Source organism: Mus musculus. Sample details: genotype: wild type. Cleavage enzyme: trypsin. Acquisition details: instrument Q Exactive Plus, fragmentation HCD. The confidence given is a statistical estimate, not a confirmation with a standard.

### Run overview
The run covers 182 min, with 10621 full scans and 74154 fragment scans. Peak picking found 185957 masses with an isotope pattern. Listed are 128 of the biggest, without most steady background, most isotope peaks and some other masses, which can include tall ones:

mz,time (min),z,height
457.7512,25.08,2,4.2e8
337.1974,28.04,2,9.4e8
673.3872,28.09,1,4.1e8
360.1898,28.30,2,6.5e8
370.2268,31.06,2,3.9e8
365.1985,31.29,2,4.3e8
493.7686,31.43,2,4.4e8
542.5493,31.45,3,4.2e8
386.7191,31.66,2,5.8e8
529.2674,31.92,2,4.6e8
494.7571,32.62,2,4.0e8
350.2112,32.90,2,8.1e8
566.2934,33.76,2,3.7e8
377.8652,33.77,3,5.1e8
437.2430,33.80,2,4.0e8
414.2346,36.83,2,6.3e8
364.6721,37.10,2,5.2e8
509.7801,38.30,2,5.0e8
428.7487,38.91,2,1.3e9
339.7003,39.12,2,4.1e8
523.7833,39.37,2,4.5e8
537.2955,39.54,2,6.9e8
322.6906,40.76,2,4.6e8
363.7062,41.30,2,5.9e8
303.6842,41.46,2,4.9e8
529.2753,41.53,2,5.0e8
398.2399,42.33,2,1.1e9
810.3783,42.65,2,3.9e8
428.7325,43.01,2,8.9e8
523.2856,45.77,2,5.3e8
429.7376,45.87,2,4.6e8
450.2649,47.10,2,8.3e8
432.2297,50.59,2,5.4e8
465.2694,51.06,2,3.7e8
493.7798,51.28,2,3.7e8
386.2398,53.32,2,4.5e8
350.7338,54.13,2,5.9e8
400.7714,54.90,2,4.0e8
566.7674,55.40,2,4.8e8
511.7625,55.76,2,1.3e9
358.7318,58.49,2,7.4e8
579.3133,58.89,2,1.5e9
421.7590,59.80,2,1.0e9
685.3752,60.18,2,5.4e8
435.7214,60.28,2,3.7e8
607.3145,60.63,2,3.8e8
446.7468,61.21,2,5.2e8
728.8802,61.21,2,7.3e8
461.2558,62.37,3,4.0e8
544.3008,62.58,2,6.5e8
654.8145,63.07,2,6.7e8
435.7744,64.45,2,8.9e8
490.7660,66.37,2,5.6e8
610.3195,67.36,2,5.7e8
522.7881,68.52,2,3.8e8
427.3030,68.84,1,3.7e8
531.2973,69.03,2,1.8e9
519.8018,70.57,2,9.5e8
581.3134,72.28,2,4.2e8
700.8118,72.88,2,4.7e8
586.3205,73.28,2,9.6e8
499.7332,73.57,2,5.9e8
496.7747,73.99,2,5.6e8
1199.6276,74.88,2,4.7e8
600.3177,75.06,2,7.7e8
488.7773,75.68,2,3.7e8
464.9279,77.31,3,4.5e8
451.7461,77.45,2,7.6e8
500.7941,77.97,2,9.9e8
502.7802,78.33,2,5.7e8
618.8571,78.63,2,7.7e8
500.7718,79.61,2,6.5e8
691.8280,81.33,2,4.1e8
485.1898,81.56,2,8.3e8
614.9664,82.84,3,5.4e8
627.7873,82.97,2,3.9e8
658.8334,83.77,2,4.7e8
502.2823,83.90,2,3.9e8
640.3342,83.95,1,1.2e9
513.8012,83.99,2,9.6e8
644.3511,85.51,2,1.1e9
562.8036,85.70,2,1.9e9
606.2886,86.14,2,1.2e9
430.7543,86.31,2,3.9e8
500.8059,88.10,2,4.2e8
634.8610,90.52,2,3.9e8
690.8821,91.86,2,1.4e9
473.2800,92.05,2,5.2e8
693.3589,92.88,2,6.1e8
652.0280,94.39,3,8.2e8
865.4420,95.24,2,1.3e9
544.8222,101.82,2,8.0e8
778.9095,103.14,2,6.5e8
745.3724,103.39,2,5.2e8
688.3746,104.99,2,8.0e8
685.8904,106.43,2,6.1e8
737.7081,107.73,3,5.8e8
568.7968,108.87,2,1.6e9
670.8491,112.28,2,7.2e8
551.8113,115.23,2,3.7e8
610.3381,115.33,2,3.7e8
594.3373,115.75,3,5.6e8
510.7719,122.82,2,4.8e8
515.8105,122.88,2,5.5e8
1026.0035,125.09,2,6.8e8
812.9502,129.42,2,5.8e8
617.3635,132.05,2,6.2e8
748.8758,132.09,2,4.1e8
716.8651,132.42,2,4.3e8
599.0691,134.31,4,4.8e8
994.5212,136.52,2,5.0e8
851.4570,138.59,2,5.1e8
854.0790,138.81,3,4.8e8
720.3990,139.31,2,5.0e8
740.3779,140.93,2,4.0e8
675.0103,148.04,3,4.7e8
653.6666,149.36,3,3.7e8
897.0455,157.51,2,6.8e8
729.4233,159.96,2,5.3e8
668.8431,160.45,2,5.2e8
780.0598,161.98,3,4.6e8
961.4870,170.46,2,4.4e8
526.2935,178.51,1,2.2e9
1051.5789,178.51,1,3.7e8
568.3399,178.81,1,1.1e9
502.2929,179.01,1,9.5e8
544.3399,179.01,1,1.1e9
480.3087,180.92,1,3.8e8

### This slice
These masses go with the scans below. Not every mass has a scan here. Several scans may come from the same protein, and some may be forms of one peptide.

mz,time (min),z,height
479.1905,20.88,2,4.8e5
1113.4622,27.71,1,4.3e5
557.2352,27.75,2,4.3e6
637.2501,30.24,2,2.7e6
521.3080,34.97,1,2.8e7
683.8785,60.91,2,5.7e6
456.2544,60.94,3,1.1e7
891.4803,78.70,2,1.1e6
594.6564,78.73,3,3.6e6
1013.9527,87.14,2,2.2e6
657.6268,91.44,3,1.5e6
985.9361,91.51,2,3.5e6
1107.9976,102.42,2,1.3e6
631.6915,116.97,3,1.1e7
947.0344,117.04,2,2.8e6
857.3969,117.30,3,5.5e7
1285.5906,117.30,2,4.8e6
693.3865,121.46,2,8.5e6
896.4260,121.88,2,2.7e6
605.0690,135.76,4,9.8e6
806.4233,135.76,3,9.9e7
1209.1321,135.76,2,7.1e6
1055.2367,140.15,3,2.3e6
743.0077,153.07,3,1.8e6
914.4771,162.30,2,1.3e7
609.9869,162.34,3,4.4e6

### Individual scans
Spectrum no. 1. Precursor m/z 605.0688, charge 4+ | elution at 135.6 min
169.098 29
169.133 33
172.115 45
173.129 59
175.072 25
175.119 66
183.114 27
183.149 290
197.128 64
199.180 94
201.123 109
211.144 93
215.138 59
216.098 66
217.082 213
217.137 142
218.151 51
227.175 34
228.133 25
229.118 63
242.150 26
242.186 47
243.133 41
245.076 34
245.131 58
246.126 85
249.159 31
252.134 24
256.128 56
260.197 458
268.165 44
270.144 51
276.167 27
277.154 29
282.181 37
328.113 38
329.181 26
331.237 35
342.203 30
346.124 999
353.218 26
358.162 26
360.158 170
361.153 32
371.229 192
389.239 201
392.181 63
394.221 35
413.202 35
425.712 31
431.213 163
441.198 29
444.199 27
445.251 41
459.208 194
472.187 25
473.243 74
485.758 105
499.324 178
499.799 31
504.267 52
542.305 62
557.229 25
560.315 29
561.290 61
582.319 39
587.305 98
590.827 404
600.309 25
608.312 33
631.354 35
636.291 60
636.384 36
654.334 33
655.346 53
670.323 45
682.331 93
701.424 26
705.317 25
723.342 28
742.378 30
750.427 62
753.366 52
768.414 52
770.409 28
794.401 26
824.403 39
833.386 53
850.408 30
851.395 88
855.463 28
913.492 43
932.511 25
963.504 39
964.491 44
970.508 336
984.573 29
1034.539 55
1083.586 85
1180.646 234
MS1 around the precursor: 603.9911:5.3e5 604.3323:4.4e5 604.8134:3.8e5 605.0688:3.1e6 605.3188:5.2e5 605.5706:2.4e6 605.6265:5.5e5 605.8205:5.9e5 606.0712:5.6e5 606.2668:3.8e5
Peak labels: {"218.15": "y2", "331.24": "y3", "499.32": "y5", "636.38": "y6", "750.43": "y7", "913.49": "y8", "970.51": "y9", "485.76": "y9²⁺", "1083.59": "y10", "542.31": "y10²⁺", "1180.65": "y11", "590.83": "y11²⁺", "394.22": "y11³⁺", "245.13": "b2", "360.16": "b3", "473.24": "b4", "723.34": "b6", "851.40": "b7", "964.49": "b8", "201.12": "y2-NH3", "582.32": "y11-NH3²⁺", "705.32": "b6-H2O", "833.39": "b7-H2O", "217.14": "a2", "445.25": "a4", "268.17": "int PIG", "282.18": "int PAL", "329.18": "int SQI", "342.20": "int LDL", "353.22": "int PALA", "392.18": "int DLY", "682.33": "int PIGYNH"}
ID: MLDLYSQISSVPIGYNHPALAK (99%)
Protein: 4-aminobutyrate aminotransferase, mitochondrial (Abat, P61922)

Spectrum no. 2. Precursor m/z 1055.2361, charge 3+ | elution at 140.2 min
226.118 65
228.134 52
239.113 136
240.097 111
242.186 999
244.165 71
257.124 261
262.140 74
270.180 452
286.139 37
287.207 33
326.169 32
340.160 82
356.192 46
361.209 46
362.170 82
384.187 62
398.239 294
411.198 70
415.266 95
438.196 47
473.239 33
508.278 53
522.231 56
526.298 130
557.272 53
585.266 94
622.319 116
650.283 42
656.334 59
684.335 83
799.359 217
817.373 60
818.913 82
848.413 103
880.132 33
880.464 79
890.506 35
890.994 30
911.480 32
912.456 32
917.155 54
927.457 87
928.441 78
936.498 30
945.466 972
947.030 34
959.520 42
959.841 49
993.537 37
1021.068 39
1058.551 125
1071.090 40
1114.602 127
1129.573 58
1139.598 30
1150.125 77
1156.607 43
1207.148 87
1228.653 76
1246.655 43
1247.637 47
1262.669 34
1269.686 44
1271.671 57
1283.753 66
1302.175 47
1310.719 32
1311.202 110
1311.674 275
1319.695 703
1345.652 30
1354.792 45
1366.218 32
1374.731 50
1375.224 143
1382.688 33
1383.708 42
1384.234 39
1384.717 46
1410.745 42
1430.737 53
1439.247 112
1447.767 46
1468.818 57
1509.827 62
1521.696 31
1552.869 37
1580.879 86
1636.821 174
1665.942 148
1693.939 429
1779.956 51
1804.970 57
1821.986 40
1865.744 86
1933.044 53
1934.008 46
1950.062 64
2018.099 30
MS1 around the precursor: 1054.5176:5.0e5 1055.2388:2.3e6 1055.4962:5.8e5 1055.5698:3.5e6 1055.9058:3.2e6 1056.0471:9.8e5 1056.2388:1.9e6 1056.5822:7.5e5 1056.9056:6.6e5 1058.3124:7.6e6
Peak labels: {"262.14": "y2", "361.21": "y3", "508.28": "y4", "622.32": "y5", "848.41": "y7", "945.47": "y8", "473.24": "y8²⁺", "1058.55": "y9", "1228.65": "y11", "1509.83": "y14", "1665.94": "y15", "1779.96": "y16", "947.03": "y17²⁺", "1071.09": "y19²⁺", "1114.60": "y20²⁺", "1150.13": "y21²⁺", "1319.70": "y24²⁺", "1447.77": "y26²⁺", "270.18": "b2", "398.24": "b3", "526.30": "b4", "936.50": "b8", "1384.72": "b12", "927.46": "y8-H2O", "928.44": "y8-NH3", "1311.20": "y24-NH3²⁺", "1374.73": "y25-H2O²⁺", "1375.22": "y25-NH3²⁺", "1439.25": "y26-NH3²⁺", "959.52": "b17-H2O²⁺", "1262.67": "b23-H2O²⁺", "242.19": "a2", "226.12": "int QP", "228.13": "int VQ", "257.12": "int QQ", "340.16": "int PQN", "356.19": "int VQQ", "362.17": "int FVD", "411.20": "int PQNA", "438.20": "int PPEN", "585.27": "int PPENF", "684.34": "int PPENFV"}
ID: [Carbamidomethyl]-LVQQPQNASTFINRPALGILPPENFVDK (70%)
Protein: 4-aminobutyrate aminotransferase, mitochondrial (Abat, P61922), if the peptide is right

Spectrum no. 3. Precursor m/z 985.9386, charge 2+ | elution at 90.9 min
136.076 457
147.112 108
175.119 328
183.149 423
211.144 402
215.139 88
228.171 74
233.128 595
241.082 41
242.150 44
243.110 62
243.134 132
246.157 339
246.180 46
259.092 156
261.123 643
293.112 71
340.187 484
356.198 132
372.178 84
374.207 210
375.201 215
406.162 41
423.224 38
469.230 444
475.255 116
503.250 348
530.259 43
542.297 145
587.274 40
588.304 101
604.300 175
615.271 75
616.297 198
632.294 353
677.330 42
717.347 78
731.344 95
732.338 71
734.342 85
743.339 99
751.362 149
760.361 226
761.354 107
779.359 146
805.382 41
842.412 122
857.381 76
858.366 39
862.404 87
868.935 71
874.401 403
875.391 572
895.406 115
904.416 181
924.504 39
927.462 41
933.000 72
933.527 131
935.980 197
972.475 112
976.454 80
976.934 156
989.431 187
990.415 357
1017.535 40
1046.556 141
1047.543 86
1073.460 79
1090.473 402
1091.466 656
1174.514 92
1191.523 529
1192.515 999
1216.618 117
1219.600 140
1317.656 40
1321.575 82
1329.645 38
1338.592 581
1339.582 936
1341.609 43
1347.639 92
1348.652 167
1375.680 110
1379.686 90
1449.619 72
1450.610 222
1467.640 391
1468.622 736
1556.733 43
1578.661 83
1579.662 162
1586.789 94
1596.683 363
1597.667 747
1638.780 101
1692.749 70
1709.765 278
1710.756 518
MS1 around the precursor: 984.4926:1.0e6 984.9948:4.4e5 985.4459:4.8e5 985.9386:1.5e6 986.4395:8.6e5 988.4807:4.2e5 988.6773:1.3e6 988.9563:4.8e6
Peak labels: {"175.12": "y1", "246.16": "y2", "375.20": "y3", "760.36": "y6", "875.39": "y7", "990.42": "y8", "1091.47": "y9", "1192.52": "y10", "1468.62": "y12", "1597.67": "y13", "1710.76": "y14", "904.42": "y15²⁺", "261.12": "b2", "374.21": "b3", "503.25": "b4", "632.29": "b5", "779.36": "b6", "1339.58": "b11", "1467.64": "b12", "1596.68": "b13", "615.27": "y5-NH3", "743.34": "y6-NH3", "857.38": "y7-H2O", "858.37": "y7-NH3", "1073.46": "y9-H2O", "1174.51": "y10-H2O", "1692.75": "y14-H2O", "895.41": "y15-H2O²⁺", "243.11": "b2-H2O", "356.20": "b3-H2O", "761.35": "b6-H2O", "862.40": "b7-H2O", "1321.58": "b11-H2O", "1449.62": "b12-H2O", "1450.61": "b12-NH3", "1578.66": "b13-H2O", "1579.66": "b13-NH3", "233.13": "a2", "475.26": "a4", "604.30": "a5", "976.93": "precursor-H2O²⁺", "183.15": "int PL-CO", "211.14": "int PL", "215.14": "int LE-CO", "241.08": "int EE-H2O", "243.13": "int LE", "259.09": "int EE", "340.19": "int PLE", "372.18": "int LEE", "406.16": "int EEF", "469.23": "int PLEE", "616.30": "int PLEEF", "717.35": "int PLEEFT", "136.08": "immonium Y"}
ID: YPLEEFTTDN[Deamidated]QQEEAR (60%); else YPLEEFTTDNQQEEAR picked at isotope +1 (35%)
Deamidation and a 13C precursor both add about 1 Da.
Protein: 4-aminobutyrate aminotransferase, mitochondrial (Abat, P61922)

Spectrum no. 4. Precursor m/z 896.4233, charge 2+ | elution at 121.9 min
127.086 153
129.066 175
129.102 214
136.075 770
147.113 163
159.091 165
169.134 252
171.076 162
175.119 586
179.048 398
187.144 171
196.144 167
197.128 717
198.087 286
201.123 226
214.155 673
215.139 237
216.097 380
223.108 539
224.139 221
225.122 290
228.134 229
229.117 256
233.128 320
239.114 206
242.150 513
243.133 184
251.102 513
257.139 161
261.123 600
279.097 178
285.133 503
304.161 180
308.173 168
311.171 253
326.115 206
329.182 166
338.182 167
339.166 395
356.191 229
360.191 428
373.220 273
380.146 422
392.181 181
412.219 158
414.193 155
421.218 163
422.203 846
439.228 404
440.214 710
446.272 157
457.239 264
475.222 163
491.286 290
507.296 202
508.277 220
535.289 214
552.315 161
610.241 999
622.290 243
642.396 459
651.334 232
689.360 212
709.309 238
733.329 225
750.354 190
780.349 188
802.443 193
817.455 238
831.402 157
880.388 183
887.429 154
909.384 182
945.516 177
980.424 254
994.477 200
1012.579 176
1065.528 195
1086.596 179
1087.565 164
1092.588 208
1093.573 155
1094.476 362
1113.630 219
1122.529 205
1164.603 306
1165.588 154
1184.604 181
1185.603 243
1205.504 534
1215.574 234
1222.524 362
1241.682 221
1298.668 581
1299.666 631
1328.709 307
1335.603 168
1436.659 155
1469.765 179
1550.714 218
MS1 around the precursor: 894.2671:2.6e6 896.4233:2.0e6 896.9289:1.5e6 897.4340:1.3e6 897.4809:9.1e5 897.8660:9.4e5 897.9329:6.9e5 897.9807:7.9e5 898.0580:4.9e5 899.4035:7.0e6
Peak labels: {"179.05": "y1", "326.12": "y2", "610.24": "y4", "709.31": "y5", "780.35": "y6", "909.38": "y7", "980.42": "y8", "1094.48": "y9", "1222.52": "y10", "1335.60": "y11", "1436.66": "y12", "1550.71": "y13", "242.15": "b2", "356.19": "b3", "457.24": "b4", "1205.50": "y10-NH3", "224.14": "b2-H2O", "225.12": "b2-NH3", "338.18": "b3-H2O", "339.17": "b3-NH3", "439.23": "b4-H2O", "440.21": "b4-NH3", "552.32": "b5-H2O", "994.48": "b9-H2O", "1065.53": "b10-H2O", "1164.60": "b11-H2O", "1165.59": "b11-NH3", "651.33": "b12-H2O²⁺", "214.16": "a2", "887.43": "precursor-H2O²⁺", "308.17": "int AVH", "311.17": "int LNT-H2O", "329.18": "int LNT"}
ID: QLNTIQNAEAVHFFC[Carbamidomethyl] (99%)
Protein: 4-aminobutyrate aminotransferase, mitochondrial (Abat, P61922)

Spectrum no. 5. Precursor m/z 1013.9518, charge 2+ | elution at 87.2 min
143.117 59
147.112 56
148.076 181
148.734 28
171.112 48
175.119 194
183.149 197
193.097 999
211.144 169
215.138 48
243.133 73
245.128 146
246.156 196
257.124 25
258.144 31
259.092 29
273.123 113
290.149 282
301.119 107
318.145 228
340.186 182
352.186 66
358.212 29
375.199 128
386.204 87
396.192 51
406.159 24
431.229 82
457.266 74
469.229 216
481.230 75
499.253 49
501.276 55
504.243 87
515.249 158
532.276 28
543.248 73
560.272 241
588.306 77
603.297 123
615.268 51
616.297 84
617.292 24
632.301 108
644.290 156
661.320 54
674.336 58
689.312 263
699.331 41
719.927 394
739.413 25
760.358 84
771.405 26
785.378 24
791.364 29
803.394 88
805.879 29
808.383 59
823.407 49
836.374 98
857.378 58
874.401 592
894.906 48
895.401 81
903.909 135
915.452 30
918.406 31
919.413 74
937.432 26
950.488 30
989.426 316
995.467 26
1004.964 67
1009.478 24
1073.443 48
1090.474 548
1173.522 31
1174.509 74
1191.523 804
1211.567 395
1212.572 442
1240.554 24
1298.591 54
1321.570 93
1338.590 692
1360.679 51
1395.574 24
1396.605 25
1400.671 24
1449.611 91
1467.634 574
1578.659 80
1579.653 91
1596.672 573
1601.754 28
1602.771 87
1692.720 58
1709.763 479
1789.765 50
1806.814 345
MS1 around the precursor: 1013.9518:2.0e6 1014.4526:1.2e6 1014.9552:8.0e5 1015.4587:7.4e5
Peak labels: {"175.12": "y1", "246.16": "y2", "375.20": "y3", "504.24": "y4", "632.30": "y5", "760.36": "y6", "874.40": "y7", "989.43": "y8", "1090.47": "y9", "1191.52": "y10", "1338.59": "y11", "1467.63": "y12", "1596.67": "y13", "1709.76": "y14", "1806.81": "y15", "903.91": "y15²⁺", "318.15": "b2", "431.23": "b3", "560.27": "b4", "689.31": "b5", "836.37": "b6", "937.43": "b7", "615.27": "y5-NH3", "857.38": "y7-NH3", "1073.44": "y9-NH3", "1173.52": "y10-H2O", "1174.51": "y10-NH3", "1321.57": "y11-NH3", "1449.61": "y12-H2O", "1578.66": "y13-H2O", "1579.65": "y13-NH3", "1692.72": "y14-NH3", "894.91": "y15-H2O²⁺", "895.40": "y15-NH3²⁺", "919.41": "b7-H2O", "193.10": "a1", "290.15": "a2", "532.28": "a4", "661.32": "a5", "808.38": "a6", "183.15": "int PL-CO", "211.14": "int PL", "215.14": "int LE-CO", "243.13": "int LE", "257.12": "int QQ", "259.09": "int EE", "340.19": "int PLE", "406.16": "int EEF", "469.23": "int PLEE", "616.30": "int PLEEF"}
ID: [Carbamidomethyl]-YPLEEFTTDNQQEEAR (70%)
Protein: 4-aminobutyrate aminotransferase, mitochondrial (Abat, P61922), if the peptide is right

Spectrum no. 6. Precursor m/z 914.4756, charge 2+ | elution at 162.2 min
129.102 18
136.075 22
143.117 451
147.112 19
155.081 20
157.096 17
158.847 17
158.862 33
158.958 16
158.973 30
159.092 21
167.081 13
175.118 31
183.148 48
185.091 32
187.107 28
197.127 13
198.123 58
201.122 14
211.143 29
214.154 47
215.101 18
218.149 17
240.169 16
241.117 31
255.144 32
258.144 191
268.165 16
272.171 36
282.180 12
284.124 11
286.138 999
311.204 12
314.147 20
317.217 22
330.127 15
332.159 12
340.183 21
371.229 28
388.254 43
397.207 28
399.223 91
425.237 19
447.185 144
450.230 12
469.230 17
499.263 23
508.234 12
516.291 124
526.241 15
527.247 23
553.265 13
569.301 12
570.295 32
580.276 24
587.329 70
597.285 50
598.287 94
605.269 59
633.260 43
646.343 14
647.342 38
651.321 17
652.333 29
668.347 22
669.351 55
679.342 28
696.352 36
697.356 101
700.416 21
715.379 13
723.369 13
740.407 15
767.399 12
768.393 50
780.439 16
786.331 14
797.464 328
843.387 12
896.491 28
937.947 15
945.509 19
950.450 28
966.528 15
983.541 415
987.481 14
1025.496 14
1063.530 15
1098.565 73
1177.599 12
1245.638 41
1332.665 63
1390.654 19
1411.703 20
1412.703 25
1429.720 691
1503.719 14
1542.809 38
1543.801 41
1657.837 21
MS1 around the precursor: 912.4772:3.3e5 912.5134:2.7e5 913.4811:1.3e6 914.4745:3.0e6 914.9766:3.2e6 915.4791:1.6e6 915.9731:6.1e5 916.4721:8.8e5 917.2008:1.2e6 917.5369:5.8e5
Peak labels: {"175.12": "y1", "272.17": "y2", "516.29": "y4", "587.33": "y5", "700.42": "y6", "797.46": "y7", "983.54": "y8", "1098.57": "y9", "1245.64": "y10", "1332.67": "y11", "1429.72": "y12", "1542.81": "y13", "1657.84": "y14", "286.14": "b2", "399.22": "b3", "255.14": "y2-NH3", "499.26": "y4-NH3", "570.30": "y5-NH3", "780.44": "y7-NH3", "1411.70": "y12-H2O", "1412.70": "y12-NH3", "143.12": "a1", "258.14": "a2", "371.23": "a3", "157.10": "int PS-CO", "167.08": "int PS-H2O", "183.15": "int IP-CO", "185.09": "int PS", "211.14": "int IP", "282.18": "int PIA", "314.15": "int PSF-H2O", "332.16": "int PSF", "447.19": "int PSFD", "633.26": "int PSFDW", "159.09": "immonium W", "1543.80": "y13 isotope"}
ID: [Carbamidomethyl]-IDIPSFDWPIAPFPR (85%)
Protein: 4-aminobutyrate aminotransferase, mitochondrial (Abat, P61922)

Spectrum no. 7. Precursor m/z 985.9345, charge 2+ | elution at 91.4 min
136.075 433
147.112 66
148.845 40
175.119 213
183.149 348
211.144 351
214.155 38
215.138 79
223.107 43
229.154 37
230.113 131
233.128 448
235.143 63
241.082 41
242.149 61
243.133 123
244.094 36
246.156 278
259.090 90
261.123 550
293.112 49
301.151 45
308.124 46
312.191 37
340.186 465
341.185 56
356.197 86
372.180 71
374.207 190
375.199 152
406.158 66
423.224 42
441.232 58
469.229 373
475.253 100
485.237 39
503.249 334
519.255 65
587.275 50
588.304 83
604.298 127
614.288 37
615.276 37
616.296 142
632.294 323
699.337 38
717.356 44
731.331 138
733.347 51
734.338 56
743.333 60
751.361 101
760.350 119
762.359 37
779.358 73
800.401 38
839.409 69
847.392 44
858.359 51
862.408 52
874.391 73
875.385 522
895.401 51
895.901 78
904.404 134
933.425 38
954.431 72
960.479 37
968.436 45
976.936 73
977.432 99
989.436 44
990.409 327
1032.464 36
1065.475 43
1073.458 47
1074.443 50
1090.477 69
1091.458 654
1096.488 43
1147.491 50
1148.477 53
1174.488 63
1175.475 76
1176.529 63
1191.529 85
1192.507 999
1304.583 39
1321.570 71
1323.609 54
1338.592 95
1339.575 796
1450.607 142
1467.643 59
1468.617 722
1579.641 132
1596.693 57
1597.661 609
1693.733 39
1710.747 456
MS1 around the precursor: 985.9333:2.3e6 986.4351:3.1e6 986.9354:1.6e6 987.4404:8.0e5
Peak labels: {"175.12": "y1", "246.16": "y2", "375.20": "y3", "760.35": "y6", "875.39": "y7", "990.41": "y8", "1091.46": "y9", "1192.51": "y10", "1468.62": "y12", "1597.66": "y13", "1710.75": "y14", "904.40": "y15²⁺", "261.12": "b2", "374.21": "b3", "503.25": "b4", "632.29": "b5", "779.36": "b6", "1096.49": "b9", "1339.58": "b11", "1467.64": "b12", "615.28": "y5-NH3", "743.33": "y6-NH3", "858.36": "y7-NH3", "1073.46": "y9-H2O", "1074.44": "y9-NH3", "1174.49": "y10-H2O", "1175.48": "y10-NH3", "1693.73": "y14-NH3", "895.40": "y15-H2O²⁺", "356.20": "b3-H2O", "485.24": "b4-H2O", "614.29": "b5-H2O", "862.41": "b7-H2O", "1321.57": "b11-H2O", "1450.61": "b12-NH3", "1579.64": "b13-NH3", "233.13": "a2", "475.25": "a4", "604.30": "a5", "751.36": "a6", "976.94": "precursor-H2O²⁺", "977.43": "precursor-NH3²⁺", "183.15": "int PL-CO", "211.14": "int PL", "215.14": "int LE-CO", "241.08": "int EE-H2O", "243.13": "int LE", "244.09": "int N[Deamidated]Q", "259.09": "int EE", "340.19": "int PLE", "406.16": "int EEF", "469.23": "int PLEE", "616.30": "int PLEEF", "136.08": "immonium Y", "895.90": "y15-H2O²⁺ isotope"}
ID: YPLEEFTTDN[Deamidated]QQEEAR (90%)
Protein: 4-aminobutyrate aminotransferase, mitochondrial (Abat, P61922)

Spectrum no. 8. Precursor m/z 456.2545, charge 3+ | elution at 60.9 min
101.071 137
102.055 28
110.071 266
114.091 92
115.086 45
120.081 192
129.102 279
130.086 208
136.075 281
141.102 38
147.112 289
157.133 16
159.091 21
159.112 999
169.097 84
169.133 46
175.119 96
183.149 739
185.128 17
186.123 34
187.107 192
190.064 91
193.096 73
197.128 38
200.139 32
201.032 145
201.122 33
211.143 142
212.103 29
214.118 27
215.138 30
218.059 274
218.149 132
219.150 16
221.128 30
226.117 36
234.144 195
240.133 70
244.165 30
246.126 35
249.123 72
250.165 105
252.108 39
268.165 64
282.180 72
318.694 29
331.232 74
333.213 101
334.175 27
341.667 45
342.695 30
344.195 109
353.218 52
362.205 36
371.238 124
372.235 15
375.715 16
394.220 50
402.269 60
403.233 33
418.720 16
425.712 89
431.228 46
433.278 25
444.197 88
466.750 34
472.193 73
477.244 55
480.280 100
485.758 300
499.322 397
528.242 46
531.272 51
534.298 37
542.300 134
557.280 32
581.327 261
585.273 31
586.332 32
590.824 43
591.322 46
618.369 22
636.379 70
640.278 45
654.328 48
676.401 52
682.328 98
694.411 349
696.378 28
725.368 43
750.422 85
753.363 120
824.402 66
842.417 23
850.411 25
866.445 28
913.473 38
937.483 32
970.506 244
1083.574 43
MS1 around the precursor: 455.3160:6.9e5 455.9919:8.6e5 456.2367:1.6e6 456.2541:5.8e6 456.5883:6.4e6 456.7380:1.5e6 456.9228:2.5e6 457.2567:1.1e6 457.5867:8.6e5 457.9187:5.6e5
Compared with scan 1, the neutral mass is about 1050.50 Da lighter. The peaks in common include that scan's y5, y6, y7, y9, y9²⁺, y10²⁺, y11²⁺ and y11³⁺.
Peak labels: {"147.11": "y1", "218.15": "y2", "331.23": "y3", "402.27": "y4", "499.32": "y5", "250.17": "y5²⁺", "636.38": "y6", "318.69": "y6²⁺", "750.42": "y7", "375.72": "y7²⁺", "970.51": "y9", "485.76": "y9²⁺", "542.30": "y10²⁺", "590.82": "y11²⁺", "394.22": "y11³⁺", "187.11": "b2", "129.10": "y1-H2O", "130.09": "y1-NH3", "200.14": "y2-H2O", "201.12": "y2-NH3", "477.24": "y9-NH3²⁺", "169.10": "b2-H2O", "850.41": "b8-H2O", "425.71": "b8-H2O²⁺", "159.11": "a2", "157.13": "int AL-CO", "169.13": "int VP-CO", "183.15": "int PI-CO", "185.13": "int AL", "197.13": "int VP", "211.14": "int PI", "252.11": "int NH", "268.17": "int PIG", "282.18": "int PAL", "334.18": "int IGY", "353.22": "int PALA", "431.23": "int PIGY", "472.19": "int GYNH", "682.33": "int PIGYNH", "110.07": "immonium H", "136.08": "immonium Y", "219.15": "y2 isotope", "591.32": "y11²⁺ isotope"}
ID: SVPIGYNHPALAK (99%)
Protein: 4-aminobutyrate aminotransferase, mitochondrial (Abat, P61922)

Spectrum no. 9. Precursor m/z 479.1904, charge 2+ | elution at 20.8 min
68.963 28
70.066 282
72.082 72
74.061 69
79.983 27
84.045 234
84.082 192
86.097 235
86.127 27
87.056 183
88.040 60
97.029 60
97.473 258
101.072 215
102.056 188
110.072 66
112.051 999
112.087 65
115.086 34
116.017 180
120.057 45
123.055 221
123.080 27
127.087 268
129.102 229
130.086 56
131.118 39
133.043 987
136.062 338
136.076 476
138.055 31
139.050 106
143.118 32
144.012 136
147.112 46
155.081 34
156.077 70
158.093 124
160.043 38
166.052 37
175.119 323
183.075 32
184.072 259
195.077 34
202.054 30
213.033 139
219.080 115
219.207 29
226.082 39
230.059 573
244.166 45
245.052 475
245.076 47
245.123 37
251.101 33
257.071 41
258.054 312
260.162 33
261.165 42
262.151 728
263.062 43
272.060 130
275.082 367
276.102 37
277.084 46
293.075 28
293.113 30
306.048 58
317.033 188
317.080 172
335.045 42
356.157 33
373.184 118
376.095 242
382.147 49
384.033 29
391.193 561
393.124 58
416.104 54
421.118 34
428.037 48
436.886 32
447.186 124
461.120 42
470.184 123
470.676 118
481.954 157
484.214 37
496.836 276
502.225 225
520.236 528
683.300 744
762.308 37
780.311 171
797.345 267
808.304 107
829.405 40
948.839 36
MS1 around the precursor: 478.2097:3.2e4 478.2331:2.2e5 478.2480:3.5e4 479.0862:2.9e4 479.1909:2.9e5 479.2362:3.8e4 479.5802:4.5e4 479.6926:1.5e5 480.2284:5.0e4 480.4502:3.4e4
Peak labels: {"175.12": "y1", "262.15": "y2", "391.19": "y3", "520.24": "y4", "683.30": "y5", "797.35": "y6", "275.08": "b2", "158.09": "y1-NH3", "245.12": "y2-NH3", "373.18": "y3-H2O", "502.23": "y4-H2O", "780.31": "y6-NH3", "257.07": "b2-H2O", "258.05": "b2-NH3", "421.12": "b3-NH3", "133.04": "a1", "470.18": "precursor-H2O²⁺", "470.68": "precursor-NH3²⁺", "293.11": "int YE", "84.05": "immonium E-H2O", "87.06": "immonium N", "102.06": "immonium E", "112.09": "immonium R-NH3", "136.08": "immonium Y"}
ID: C[Carbamidomethyl]NYEESR (99%)
Protein: 4-aminobutyrate aminotransferase, mitochondrial (Abat, P61922)

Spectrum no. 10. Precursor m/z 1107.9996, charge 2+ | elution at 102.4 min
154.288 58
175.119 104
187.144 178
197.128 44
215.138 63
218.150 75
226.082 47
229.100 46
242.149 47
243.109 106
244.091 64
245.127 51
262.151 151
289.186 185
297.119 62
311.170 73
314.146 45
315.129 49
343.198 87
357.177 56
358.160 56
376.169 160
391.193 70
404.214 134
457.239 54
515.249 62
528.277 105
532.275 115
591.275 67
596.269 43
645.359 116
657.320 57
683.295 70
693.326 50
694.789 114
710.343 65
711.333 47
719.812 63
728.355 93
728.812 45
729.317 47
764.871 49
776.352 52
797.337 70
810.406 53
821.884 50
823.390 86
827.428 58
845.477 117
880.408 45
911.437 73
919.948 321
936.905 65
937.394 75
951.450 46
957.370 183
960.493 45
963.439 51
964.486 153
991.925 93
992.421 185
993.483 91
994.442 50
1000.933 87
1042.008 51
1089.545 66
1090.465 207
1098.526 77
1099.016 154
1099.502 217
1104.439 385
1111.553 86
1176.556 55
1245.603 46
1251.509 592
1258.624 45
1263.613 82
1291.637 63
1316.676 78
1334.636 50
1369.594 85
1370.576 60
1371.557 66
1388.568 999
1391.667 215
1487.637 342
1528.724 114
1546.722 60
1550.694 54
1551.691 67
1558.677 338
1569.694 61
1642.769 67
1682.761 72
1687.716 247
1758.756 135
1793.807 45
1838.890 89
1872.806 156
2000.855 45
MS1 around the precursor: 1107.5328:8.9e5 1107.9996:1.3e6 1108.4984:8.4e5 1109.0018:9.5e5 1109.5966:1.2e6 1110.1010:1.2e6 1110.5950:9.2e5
Compared with scan 9, this peptide measures about 1257.62 Da heavier. The peaks in common include that scan's y1, y2, y3, y5 and y6.
Peak labels: {"175.12": "y1", "262.15": "y2", "391.19": "y3", "683.30": "y5", "797.34": "y6", "957.37": "y7", "1104.44": "y8", "1251.51": "y9", "1388.57": "y10", "694.79": "y10²⁺", "1487.64": "y11", "1558.68": "y12", "1687.72": "y13", "1758.76": "y14", "1872.81": "y15", "936.91": "y15²⁺", "2000.86": "y16", "1000.93": "y16²⁺", "215.14": "b2", "343.20": "b3", "457.24": "b4", "528.28": "b5", "657.32": "b6", "728.36": "b7", "827.43": "b8", "964.49": "b9", "1111.55": "b10", "1258.62": "b11", "245.13": "y2-NH3", "991.93": "y16-H2O²⁺", "992.42": "y16-NH3²⁺", "197.13": "b2-H2O", "710.34": "b7-H2O", "711.33": "b7-NH3", "810.41": "b8-NH3", "187.14": "a2", "242.15": "int IQ", "243.11": "int QN", "297.12": "int NAE-H2O", "314.15": "int QNA", "315.13": "int NAE"}
ID: TIQNAEAVHFFC[Carbamidomethyl]NYEESR (99%)
Protein: 4-aminobutyrate aminotransferase, mitochondrial (Abat, P61922)

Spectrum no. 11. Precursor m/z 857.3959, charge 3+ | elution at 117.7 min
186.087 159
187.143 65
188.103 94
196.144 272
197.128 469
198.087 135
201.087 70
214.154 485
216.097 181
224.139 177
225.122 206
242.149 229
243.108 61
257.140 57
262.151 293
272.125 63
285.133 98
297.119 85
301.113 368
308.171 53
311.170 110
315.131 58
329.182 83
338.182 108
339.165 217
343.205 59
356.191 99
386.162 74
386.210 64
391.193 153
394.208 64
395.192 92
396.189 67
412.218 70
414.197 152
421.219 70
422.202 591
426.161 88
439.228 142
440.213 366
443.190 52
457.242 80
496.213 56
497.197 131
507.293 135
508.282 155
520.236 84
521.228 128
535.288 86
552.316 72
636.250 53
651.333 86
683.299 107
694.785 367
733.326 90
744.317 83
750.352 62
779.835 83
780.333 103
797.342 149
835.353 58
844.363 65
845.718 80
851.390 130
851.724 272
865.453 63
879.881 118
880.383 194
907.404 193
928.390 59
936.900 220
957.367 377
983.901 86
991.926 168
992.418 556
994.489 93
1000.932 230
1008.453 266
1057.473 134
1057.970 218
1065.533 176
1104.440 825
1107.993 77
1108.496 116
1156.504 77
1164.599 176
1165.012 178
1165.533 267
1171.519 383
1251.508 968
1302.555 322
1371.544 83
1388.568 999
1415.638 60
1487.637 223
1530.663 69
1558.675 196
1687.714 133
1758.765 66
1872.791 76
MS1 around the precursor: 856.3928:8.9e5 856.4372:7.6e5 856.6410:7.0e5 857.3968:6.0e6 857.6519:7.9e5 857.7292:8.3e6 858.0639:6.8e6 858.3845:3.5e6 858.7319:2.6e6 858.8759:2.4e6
Against scan 10, the neutral mass is about 355.18 Da heavier. The peaks in common include that scan's y10²⁺, y11, y12, y13, y14, y15, y15²⁺ and y16²⁺.
Peak labels: {"262.15": "y2", "391.19": "y3", "520.24": "y4", "683.30": "y5", "797.34": "y6", "957.37": "y7", "1104.44": "y8", "1251.51": "y9", "1388.57": "y10", "694.79": "y10²⁺", "1487.64": "y11", "744.32": "y11²⁺", "1558.68": "y12", "779.84": "y12²⁺", "1687.71": "y13", "844.36": "y13²⁺", "1758.77": "y14", "879.88": "y14²⁺", "1872.79": "y15", "936.90": "y15²⁺", "1000.93": "y16²⁺", "1057.47": "y17²⁺", "1107.99": "y18²⁺", "1165.01": "y19²⁺", "242.15": "b2", "356.19": "b3", "457.24": "b4", "1371.54": "y10-NH3", "835.35": "y13-H2O²⁺", "928.39": "y15-NH3²⁺", "991.93": "y16-H2O²⁺", "992.42": "y16-NH3²⁺", "1156.50": "y19-NH3²⁺", "224.14": "b2-H2O", "225.12": "b2-NH3", "338.18": "b3-H2O", "339.17": "b3-NH3", "439.23": "b4-H2O", "440.21": "b4-NH3", "552.32": "b5-H2O", "865.45": "b8-H2O", "994.49": "b9-H2O", "1065.53": "b10-H2O", "1164.60": "b11-H2O", "651.33": "b12-H2O²⁺", "214.15": "a2", "851.39": "precursor-H2O³⁺", "851.72": "precursor-NH3³⁺", "186.09": "int NA", "188.10": "int NT-CO", "198.09": "int NT-H2O", "201.09": "int AE", "216.10": "int NT", "243.11": "int QN", "257.14": "int HF-CO", "272.13": "int AEA", "285.13": "int HF", "297.12": "int NAE-H2O", "308.17": "int AVH", "311.17": "int LNT-H2O", "315.13": "int NAE", "329.18": "int LNT", "443.19": "int QNAE", "780.33": "y12²⁺ isotope", "880.38": "y14²⁺ isotope", "1057.97": "y17²⁺ isotope", "1108.50": "y18²⁺ isotope"}
ID: QLNTIQNAEAVHFFC[Carbamidomethyl]NYEESR (99%)
Protein: 4-aminobutyrate aminotransferase, mitochondrial (Abat, P61922)

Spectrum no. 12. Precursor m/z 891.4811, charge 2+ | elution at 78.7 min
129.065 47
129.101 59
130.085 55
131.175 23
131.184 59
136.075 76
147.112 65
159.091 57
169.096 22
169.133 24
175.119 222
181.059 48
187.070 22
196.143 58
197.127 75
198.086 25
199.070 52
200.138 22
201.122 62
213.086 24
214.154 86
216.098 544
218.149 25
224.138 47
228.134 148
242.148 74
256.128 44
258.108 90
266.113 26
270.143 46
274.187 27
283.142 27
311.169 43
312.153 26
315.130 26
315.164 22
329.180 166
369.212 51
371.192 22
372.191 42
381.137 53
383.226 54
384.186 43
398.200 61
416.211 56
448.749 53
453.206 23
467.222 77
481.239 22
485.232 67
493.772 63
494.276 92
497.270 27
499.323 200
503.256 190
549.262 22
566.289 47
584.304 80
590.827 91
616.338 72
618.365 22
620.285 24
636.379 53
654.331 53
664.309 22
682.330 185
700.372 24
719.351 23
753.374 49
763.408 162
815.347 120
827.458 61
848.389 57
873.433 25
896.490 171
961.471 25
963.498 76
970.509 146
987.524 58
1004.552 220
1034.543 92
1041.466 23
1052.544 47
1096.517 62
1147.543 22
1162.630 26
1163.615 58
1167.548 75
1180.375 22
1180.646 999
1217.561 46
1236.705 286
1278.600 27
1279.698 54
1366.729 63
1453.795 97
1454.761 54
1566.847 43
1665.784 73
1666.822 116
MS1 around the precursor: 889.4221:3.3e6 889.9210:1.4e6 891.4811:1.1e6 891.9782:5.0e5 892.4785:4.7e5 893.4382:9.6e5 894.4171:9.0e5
Against scan 8, the neutral mass is about 415.21 Da heavier. Recurring here: scan 8's y1, y2, y5, y6, y9 and y11²⁺.
Peak labels: {"147.11": "y1", "218.15": "y2", "499.32": "y5", "636.38": "y6", "970.51": "y9", "1180.65": "y11", "590.83": "y11²⁺", "1279.70": "y12", "1366.73": "y13", "1453.80": "y14", "1566.85": "y15", "216.10": "b2", "329.18": "b3", "416.21": "b4", "129.10": "y1-H2O", "130.09": "y1-NH3", "200.14": "y2-H2O", "201.12": "y2-NH3", "1163.62": "y11-NH3", "198.09": "b2-H2O", "199.07": "b2-NH3", "311.17": "b3-H2O", "312.15": "b3-NH3", "398.20": "b4-H2O", "485.23": "b5-H2O", "584.30": "b6-H2O", "682.33": "b7-NH3", "169.10": "int PA", "169.13": "int VP-CO", "197.13": "int VP", "214.15": "int QI-CO", "242.15": "int QI", "371.19": "int SSVP", "136.08": "immonium Y"}
ID: SQISSVPIGYNHPALAK (99%)
Protein: 4-aminobutyrate aminotransferase, mitochondrial (Abat, P61922)

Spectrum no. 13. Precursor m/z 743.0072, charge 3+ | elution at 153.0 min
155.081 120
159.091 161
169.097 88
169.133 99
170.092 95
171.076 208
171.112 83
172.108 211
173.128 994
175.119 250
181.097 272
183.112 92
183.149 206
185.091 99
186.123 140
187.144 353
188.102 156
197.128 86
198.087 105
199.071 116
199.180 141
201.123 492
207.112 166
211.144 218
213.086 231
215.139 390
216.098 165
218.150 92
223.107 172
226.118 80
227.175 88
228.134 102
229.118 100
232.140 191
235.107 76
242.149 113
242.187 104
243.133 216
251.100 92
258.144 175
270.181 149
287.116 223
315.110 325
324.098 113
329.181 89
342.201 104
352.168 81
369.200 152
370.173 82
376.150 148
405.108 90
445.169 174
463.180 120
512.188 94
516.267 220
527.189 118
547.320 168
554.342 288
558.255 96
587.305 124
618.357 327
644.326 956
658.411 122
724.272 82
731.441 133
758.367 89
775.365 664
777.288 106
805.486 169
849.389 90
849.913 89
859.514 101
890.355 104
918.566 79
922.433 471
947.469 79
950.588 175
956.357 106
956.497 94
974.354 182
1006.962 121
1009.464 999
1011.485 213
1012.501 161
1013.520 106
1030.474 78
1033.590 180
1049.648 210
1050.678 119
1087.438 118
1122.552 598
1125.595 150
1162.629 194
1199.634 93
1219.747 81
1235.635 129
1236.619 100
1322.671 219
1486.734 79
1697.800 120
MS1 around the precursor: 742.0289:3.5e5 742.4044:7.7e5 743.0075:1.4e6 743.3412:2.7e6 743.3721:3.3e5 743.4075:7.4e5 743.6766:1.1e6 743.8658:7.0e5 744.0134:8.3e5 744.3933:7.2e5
Peak labels: {"175.12": "y1", "232.14": "y2", "369.20": "y3", "516.27": "y4", "587.31": "y5", "644.33": "y6", "775.37": "y7", "922.43": "y8", "1009.46": "y9", "1122.55": "y10", "1235.64": "y11", "1322.67": "y12", "1697.80": "y15", "216.10": "b2", "370.17": "b4", "198.09": "b2-H2O", "199.07": "b2-NH3", "512.19": "b5-H2O", "724.27": "b7-H2O", "188.10": "a2", "315.11": "int PGC[Carbamidomethyl]", "376.15": "int PDY", "463.18": "int PDYS", "527.19": "int PGC[Carbamidomethyl]PD"}
ID: QSPGC[Carbamidomethyl]PDYSILSFMGAFHGR (99%)
Protein: 4-aminobutyrate aminotransferase, mitochondrial (Abat, P61922)

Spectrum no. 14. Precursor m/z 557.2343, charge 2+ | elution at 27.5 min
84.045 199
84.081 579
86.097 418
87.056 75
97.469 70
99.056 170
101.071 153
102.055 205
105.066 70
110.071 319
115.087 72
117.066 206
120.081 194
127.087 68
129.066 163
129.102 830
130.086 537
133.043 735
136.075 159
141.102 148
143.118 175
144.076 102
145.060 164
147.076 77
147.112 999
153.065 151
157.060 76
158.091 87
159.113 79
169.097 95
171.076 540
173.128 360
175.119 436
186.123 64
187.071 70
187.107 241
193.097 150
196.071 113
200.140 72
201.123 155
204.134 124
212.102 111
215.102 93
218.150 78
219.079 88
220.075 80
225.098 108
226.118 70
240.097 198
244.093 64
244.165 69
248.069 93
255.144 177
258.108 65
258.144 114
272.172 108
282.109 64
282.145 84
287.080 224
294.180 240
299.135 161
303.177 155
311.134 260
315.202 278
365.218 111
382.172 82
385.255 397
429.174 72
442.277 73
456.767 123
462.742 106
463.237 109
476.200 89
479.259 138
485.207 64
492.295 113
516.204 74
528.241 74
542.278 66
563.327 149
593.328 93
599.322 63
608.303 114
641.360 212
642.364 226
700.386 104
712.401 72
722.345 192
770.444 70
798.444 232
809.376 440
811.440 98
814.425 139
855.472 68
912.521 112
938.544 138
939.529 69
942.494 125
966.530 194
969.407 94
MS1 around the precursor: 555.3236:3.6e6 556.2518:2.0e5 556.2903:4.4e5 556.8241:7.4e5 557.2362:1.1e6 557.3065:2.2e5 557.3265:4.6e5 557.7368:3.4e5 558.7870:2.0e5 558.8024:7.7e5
Peak labels: {"147.11": "y1", "294.18": "y2", "365.22": "y3", "479.26": "y4", "608.30": "y5", "722.35": "y6", "809.38": "y7", "969.41": "y8", "485.21": "y8²⁺", "145.06": "b2", "129.10": "y1-H2O", "130.09": "y1-NH3", "476.20": "y8-H2O²⁺", "287.08": "b3-H2O", "117.07": "a2", "429.17": "int NENA", "84.05": "immonium E-H2O", "84.08": "immonium K-NH3", "87.06": "immonium N", "102.06": "immonium E", "120.08": "immonium F", "133.04": "immonium C(cam)"}
ID: GSC[Carbamidomethyl]SNENAFK (99%)
Protein: 4-aminobutyrate aminotransferase, mitochondrial (Abat, P61922)

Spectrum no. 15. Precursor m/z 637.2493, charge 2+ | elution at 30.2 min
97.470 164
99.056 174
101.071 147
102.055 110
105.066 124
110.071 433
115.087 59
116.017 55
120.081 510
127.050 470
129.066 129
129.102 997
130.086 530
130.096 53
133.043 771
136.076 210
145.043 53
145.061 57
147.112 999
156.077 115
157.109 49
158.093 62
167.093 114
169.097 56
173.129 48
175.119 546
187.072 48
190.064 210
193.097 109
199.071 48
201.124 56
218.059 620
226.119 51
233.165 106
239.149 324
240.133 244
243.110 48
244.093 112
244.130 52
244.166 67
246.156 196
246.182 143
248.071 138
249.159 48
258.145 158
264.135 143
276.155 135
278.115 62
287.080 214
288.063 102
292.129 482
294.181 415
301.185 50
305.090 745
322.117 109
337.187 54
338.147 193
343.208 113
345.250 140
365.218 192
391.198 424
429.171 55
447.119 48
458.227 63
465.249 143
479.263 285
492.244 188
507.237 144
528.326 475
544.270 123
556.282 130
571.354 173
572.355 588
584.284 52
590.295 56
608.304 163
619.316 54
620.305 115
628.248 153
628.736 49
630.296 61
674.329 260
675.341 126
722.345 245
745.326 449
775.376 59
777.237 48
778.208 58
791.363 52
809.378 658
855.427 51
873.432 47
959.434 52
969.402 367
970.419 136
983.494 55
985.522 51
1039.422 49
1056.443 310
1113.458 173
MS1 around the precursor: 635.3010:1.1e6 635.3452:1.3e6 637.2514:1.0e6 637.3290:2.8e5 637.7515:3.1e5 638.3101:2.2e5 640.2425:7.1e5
Compared with scan 14, the neutral mass is about 160.03 Da heavier. Shared peaks include scan 14's y1, y2, y3, y4, y5, y6, y7 and y8. Moved by the same mass: that scan's b2 to 305.09 (b3 here).
Peak labels: {"147.11": "y1", "294.18": "y2", "365.22": "y3", "479.26": "y4", "608.30": "y5", "722.35": "y6", "809.38": "y7", "969.40": "y8", "1056.44": "y9", "1113.46": "y10", "218.06": "b2", "305.09": "b3", "129.10": "y1-H2O", "130.09": "y1-NH3", "590.30": "y5-H2O", "791.36": "y7-H2O", "1039.42": "y9-NH3", "287.08": "b3-H2O", "778.21": "b7-NH3", "133.04": "a1", "190.06": "a2", "628.25": "precursor-H2O²⁺", "628.74": "precursor-NH3²⁺", "127.05": "int GS-H2O", "145.06": "int GS", "244.09": "int NE", "248.07": "int SC[Carbamidomethyl]", "429.17": "int NENA", "102.06": "immonium E", "120.08": "immonium F"}
ID: C[Carbamidomethyl]GSC[Carbamidomethyl]SNENAFK (99%)
Protein: 4-aminobutyrate aminotransferase, mitochondrial (Abat, P61922)

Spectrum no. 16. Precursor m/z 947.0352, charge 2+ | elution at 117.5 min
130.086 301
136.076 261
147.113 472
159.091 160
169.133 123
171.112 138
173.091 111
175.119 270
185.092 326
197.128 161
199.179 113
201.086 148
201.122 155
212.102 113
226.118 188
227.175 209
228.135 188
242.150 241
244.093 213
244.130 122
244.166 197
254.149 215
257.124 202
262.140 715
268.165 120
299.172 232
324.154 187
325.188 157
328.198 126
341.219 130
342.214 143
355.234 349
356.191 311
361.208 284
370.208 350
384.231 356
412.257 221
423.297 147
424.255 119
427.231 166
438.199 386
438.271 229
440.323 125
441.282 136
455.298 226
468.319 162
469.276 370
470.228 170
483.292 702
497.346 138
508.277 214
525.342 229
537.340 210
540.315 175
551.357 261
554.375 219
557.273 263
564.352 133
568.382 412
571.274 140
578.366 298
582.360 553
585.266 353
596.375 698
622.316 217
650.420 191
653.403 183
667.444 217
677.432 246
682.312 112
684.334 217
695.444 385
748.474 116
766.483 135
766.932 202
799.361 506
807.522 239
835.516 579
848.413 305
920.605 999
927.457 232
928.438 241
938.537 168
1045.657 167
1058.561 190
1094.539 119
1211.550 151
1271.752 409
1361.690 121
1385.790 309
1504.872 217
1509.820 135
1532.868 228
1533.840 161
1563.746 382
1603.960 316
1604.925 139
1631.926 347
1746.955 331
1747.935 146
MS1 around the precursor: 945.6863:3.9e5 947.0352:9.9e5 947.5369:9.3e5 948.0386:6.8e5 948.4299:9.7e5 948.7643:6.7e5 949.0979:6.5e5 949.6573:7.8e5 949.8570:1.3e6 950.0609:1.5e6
Peak labels: {"147.11": "y1", "262.14": "y2", "361.21": "y3", "508.28": "y4", "622.32": "y5", "848.41": "y7", "1058.56": "y9", "1509.82": "y14", "228.14": "b2", "384.23": "b3", "835.52": "b8", "1045.66": "b10", "1271.75": "b12", "1385.79": "b13", "1532.87": "b14", "766.93": "b14²⁺", "1631.93": "b15", "1746.96": "b16", "130.09": "y1-NH3", "244.13": "y2-H2O", "927.46": "y8-H2O", "928.44": "y8-NH3", "807.52": "a8", "1504.87": "a14", "242.15": "int ALG", "324.15": "int PPE", "355.23": "int ALGI", "438.20": "int PPEN", "585.27": "int PPENF", "684.33": "int PPENFV"}
ID: INRPALGILPPENFVDK (99%)
Protein: 4-aminobutyrate aminotransferase, mitochondrial (Abat, P61922)

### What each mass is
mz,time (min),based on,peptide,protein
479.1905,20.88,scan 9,C[Carbamidomethyl]NYEESR,Abat
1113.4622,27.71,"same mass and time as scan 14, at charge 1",GSC[Carbamidomethyl]SNENAFK,Abat
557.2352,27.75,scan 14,GSC[Carbamidomethyl]SNENAFK,Abat
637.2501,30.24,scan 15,C[Carbamidomethyl]GSC[Carbamidomethyl]SNENAFK,Abat
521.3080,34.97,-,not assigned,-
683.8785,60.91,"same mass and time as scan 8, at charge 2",SVPIGYNHPALAK,Abat
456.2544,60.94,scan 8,SVPIGYNHPALAK,Abat
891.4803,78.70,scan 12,SQISSVPIGYNHPALAK,Abat
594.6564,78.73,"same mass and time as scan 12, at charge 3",SQISSVPIGYNHPALAK,Abat
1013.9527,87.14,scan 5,[Carbamidomethyl]-YPLEEFTTDNQQEEAR (uncertain),"Abat, if the peptide is right"
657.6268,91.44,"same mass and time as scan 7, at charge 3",YPLEEFTTDN[Deamidated]QQEEAR,Abat
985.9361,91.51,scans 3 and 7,YPLEEFTTDN[Deamidated]QQEEAR,Abat
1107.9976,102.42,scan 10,TIQNAEAVHFFC[Carbamidomethyl]NYEESR,Abat
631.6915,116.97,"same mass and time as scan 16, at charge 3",INRPALGILPPENFVDK,Abat
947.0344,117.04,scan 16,INRPALGILPPENFVDK,Abat
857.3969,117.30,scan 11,QLNTIQNAEAVHFFC[Carbamidomethyl]NYEESR,Abat
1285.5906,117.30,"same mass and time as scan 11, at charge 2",QLNTIQNAEAVHFFC[Carbamidomethyl]NYEESR,Abat
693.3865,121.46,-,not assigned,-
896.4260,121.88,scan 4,QLNTIQNAEAVHFFC[Carbamidomethyl],Abat
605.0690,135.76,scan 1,MLDLYSQISSVPIGYNHPALAK,Abat
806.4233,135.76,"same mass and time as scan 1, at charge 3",MLDLYSQISSVPIGYNHPALAK,Abat
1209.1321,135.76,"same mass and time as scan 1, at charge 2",MLDLYSQISSVPIGYNHPALAK,Abat
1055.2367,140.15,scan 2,[Carbamidomethyl]-LVQQPQNASTFINRPALGILPPENFVDK (uncertain),"Abat, if the peptide is right"
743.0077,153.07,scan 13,QSPGC[Carbamidomethyl]PDYSILSFMGAFHGR,Abat
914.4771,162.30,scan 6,[Carbamidomethyl]-IDIPSFDWPIAPFPR,Abat
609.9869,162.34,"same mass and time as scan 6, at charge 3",[Carbamidomethyl]-IDIPSFDWPIAPFPR,Abat

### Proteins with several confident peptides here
- Scans 1, 3, 4, 6, 7, 8, 9, 10, 11, 12, 13, 14, 15 and 16: 13 peptides of 4-aminobutyrate aminotransferase, mitochondrial (Abat, P61922). These scans cover residues 61-81, 93-114, 126-142, 163-173, 201-220, 236-250 and 253-268 of its 500 residues. Scans 2 and 5 may belong here too.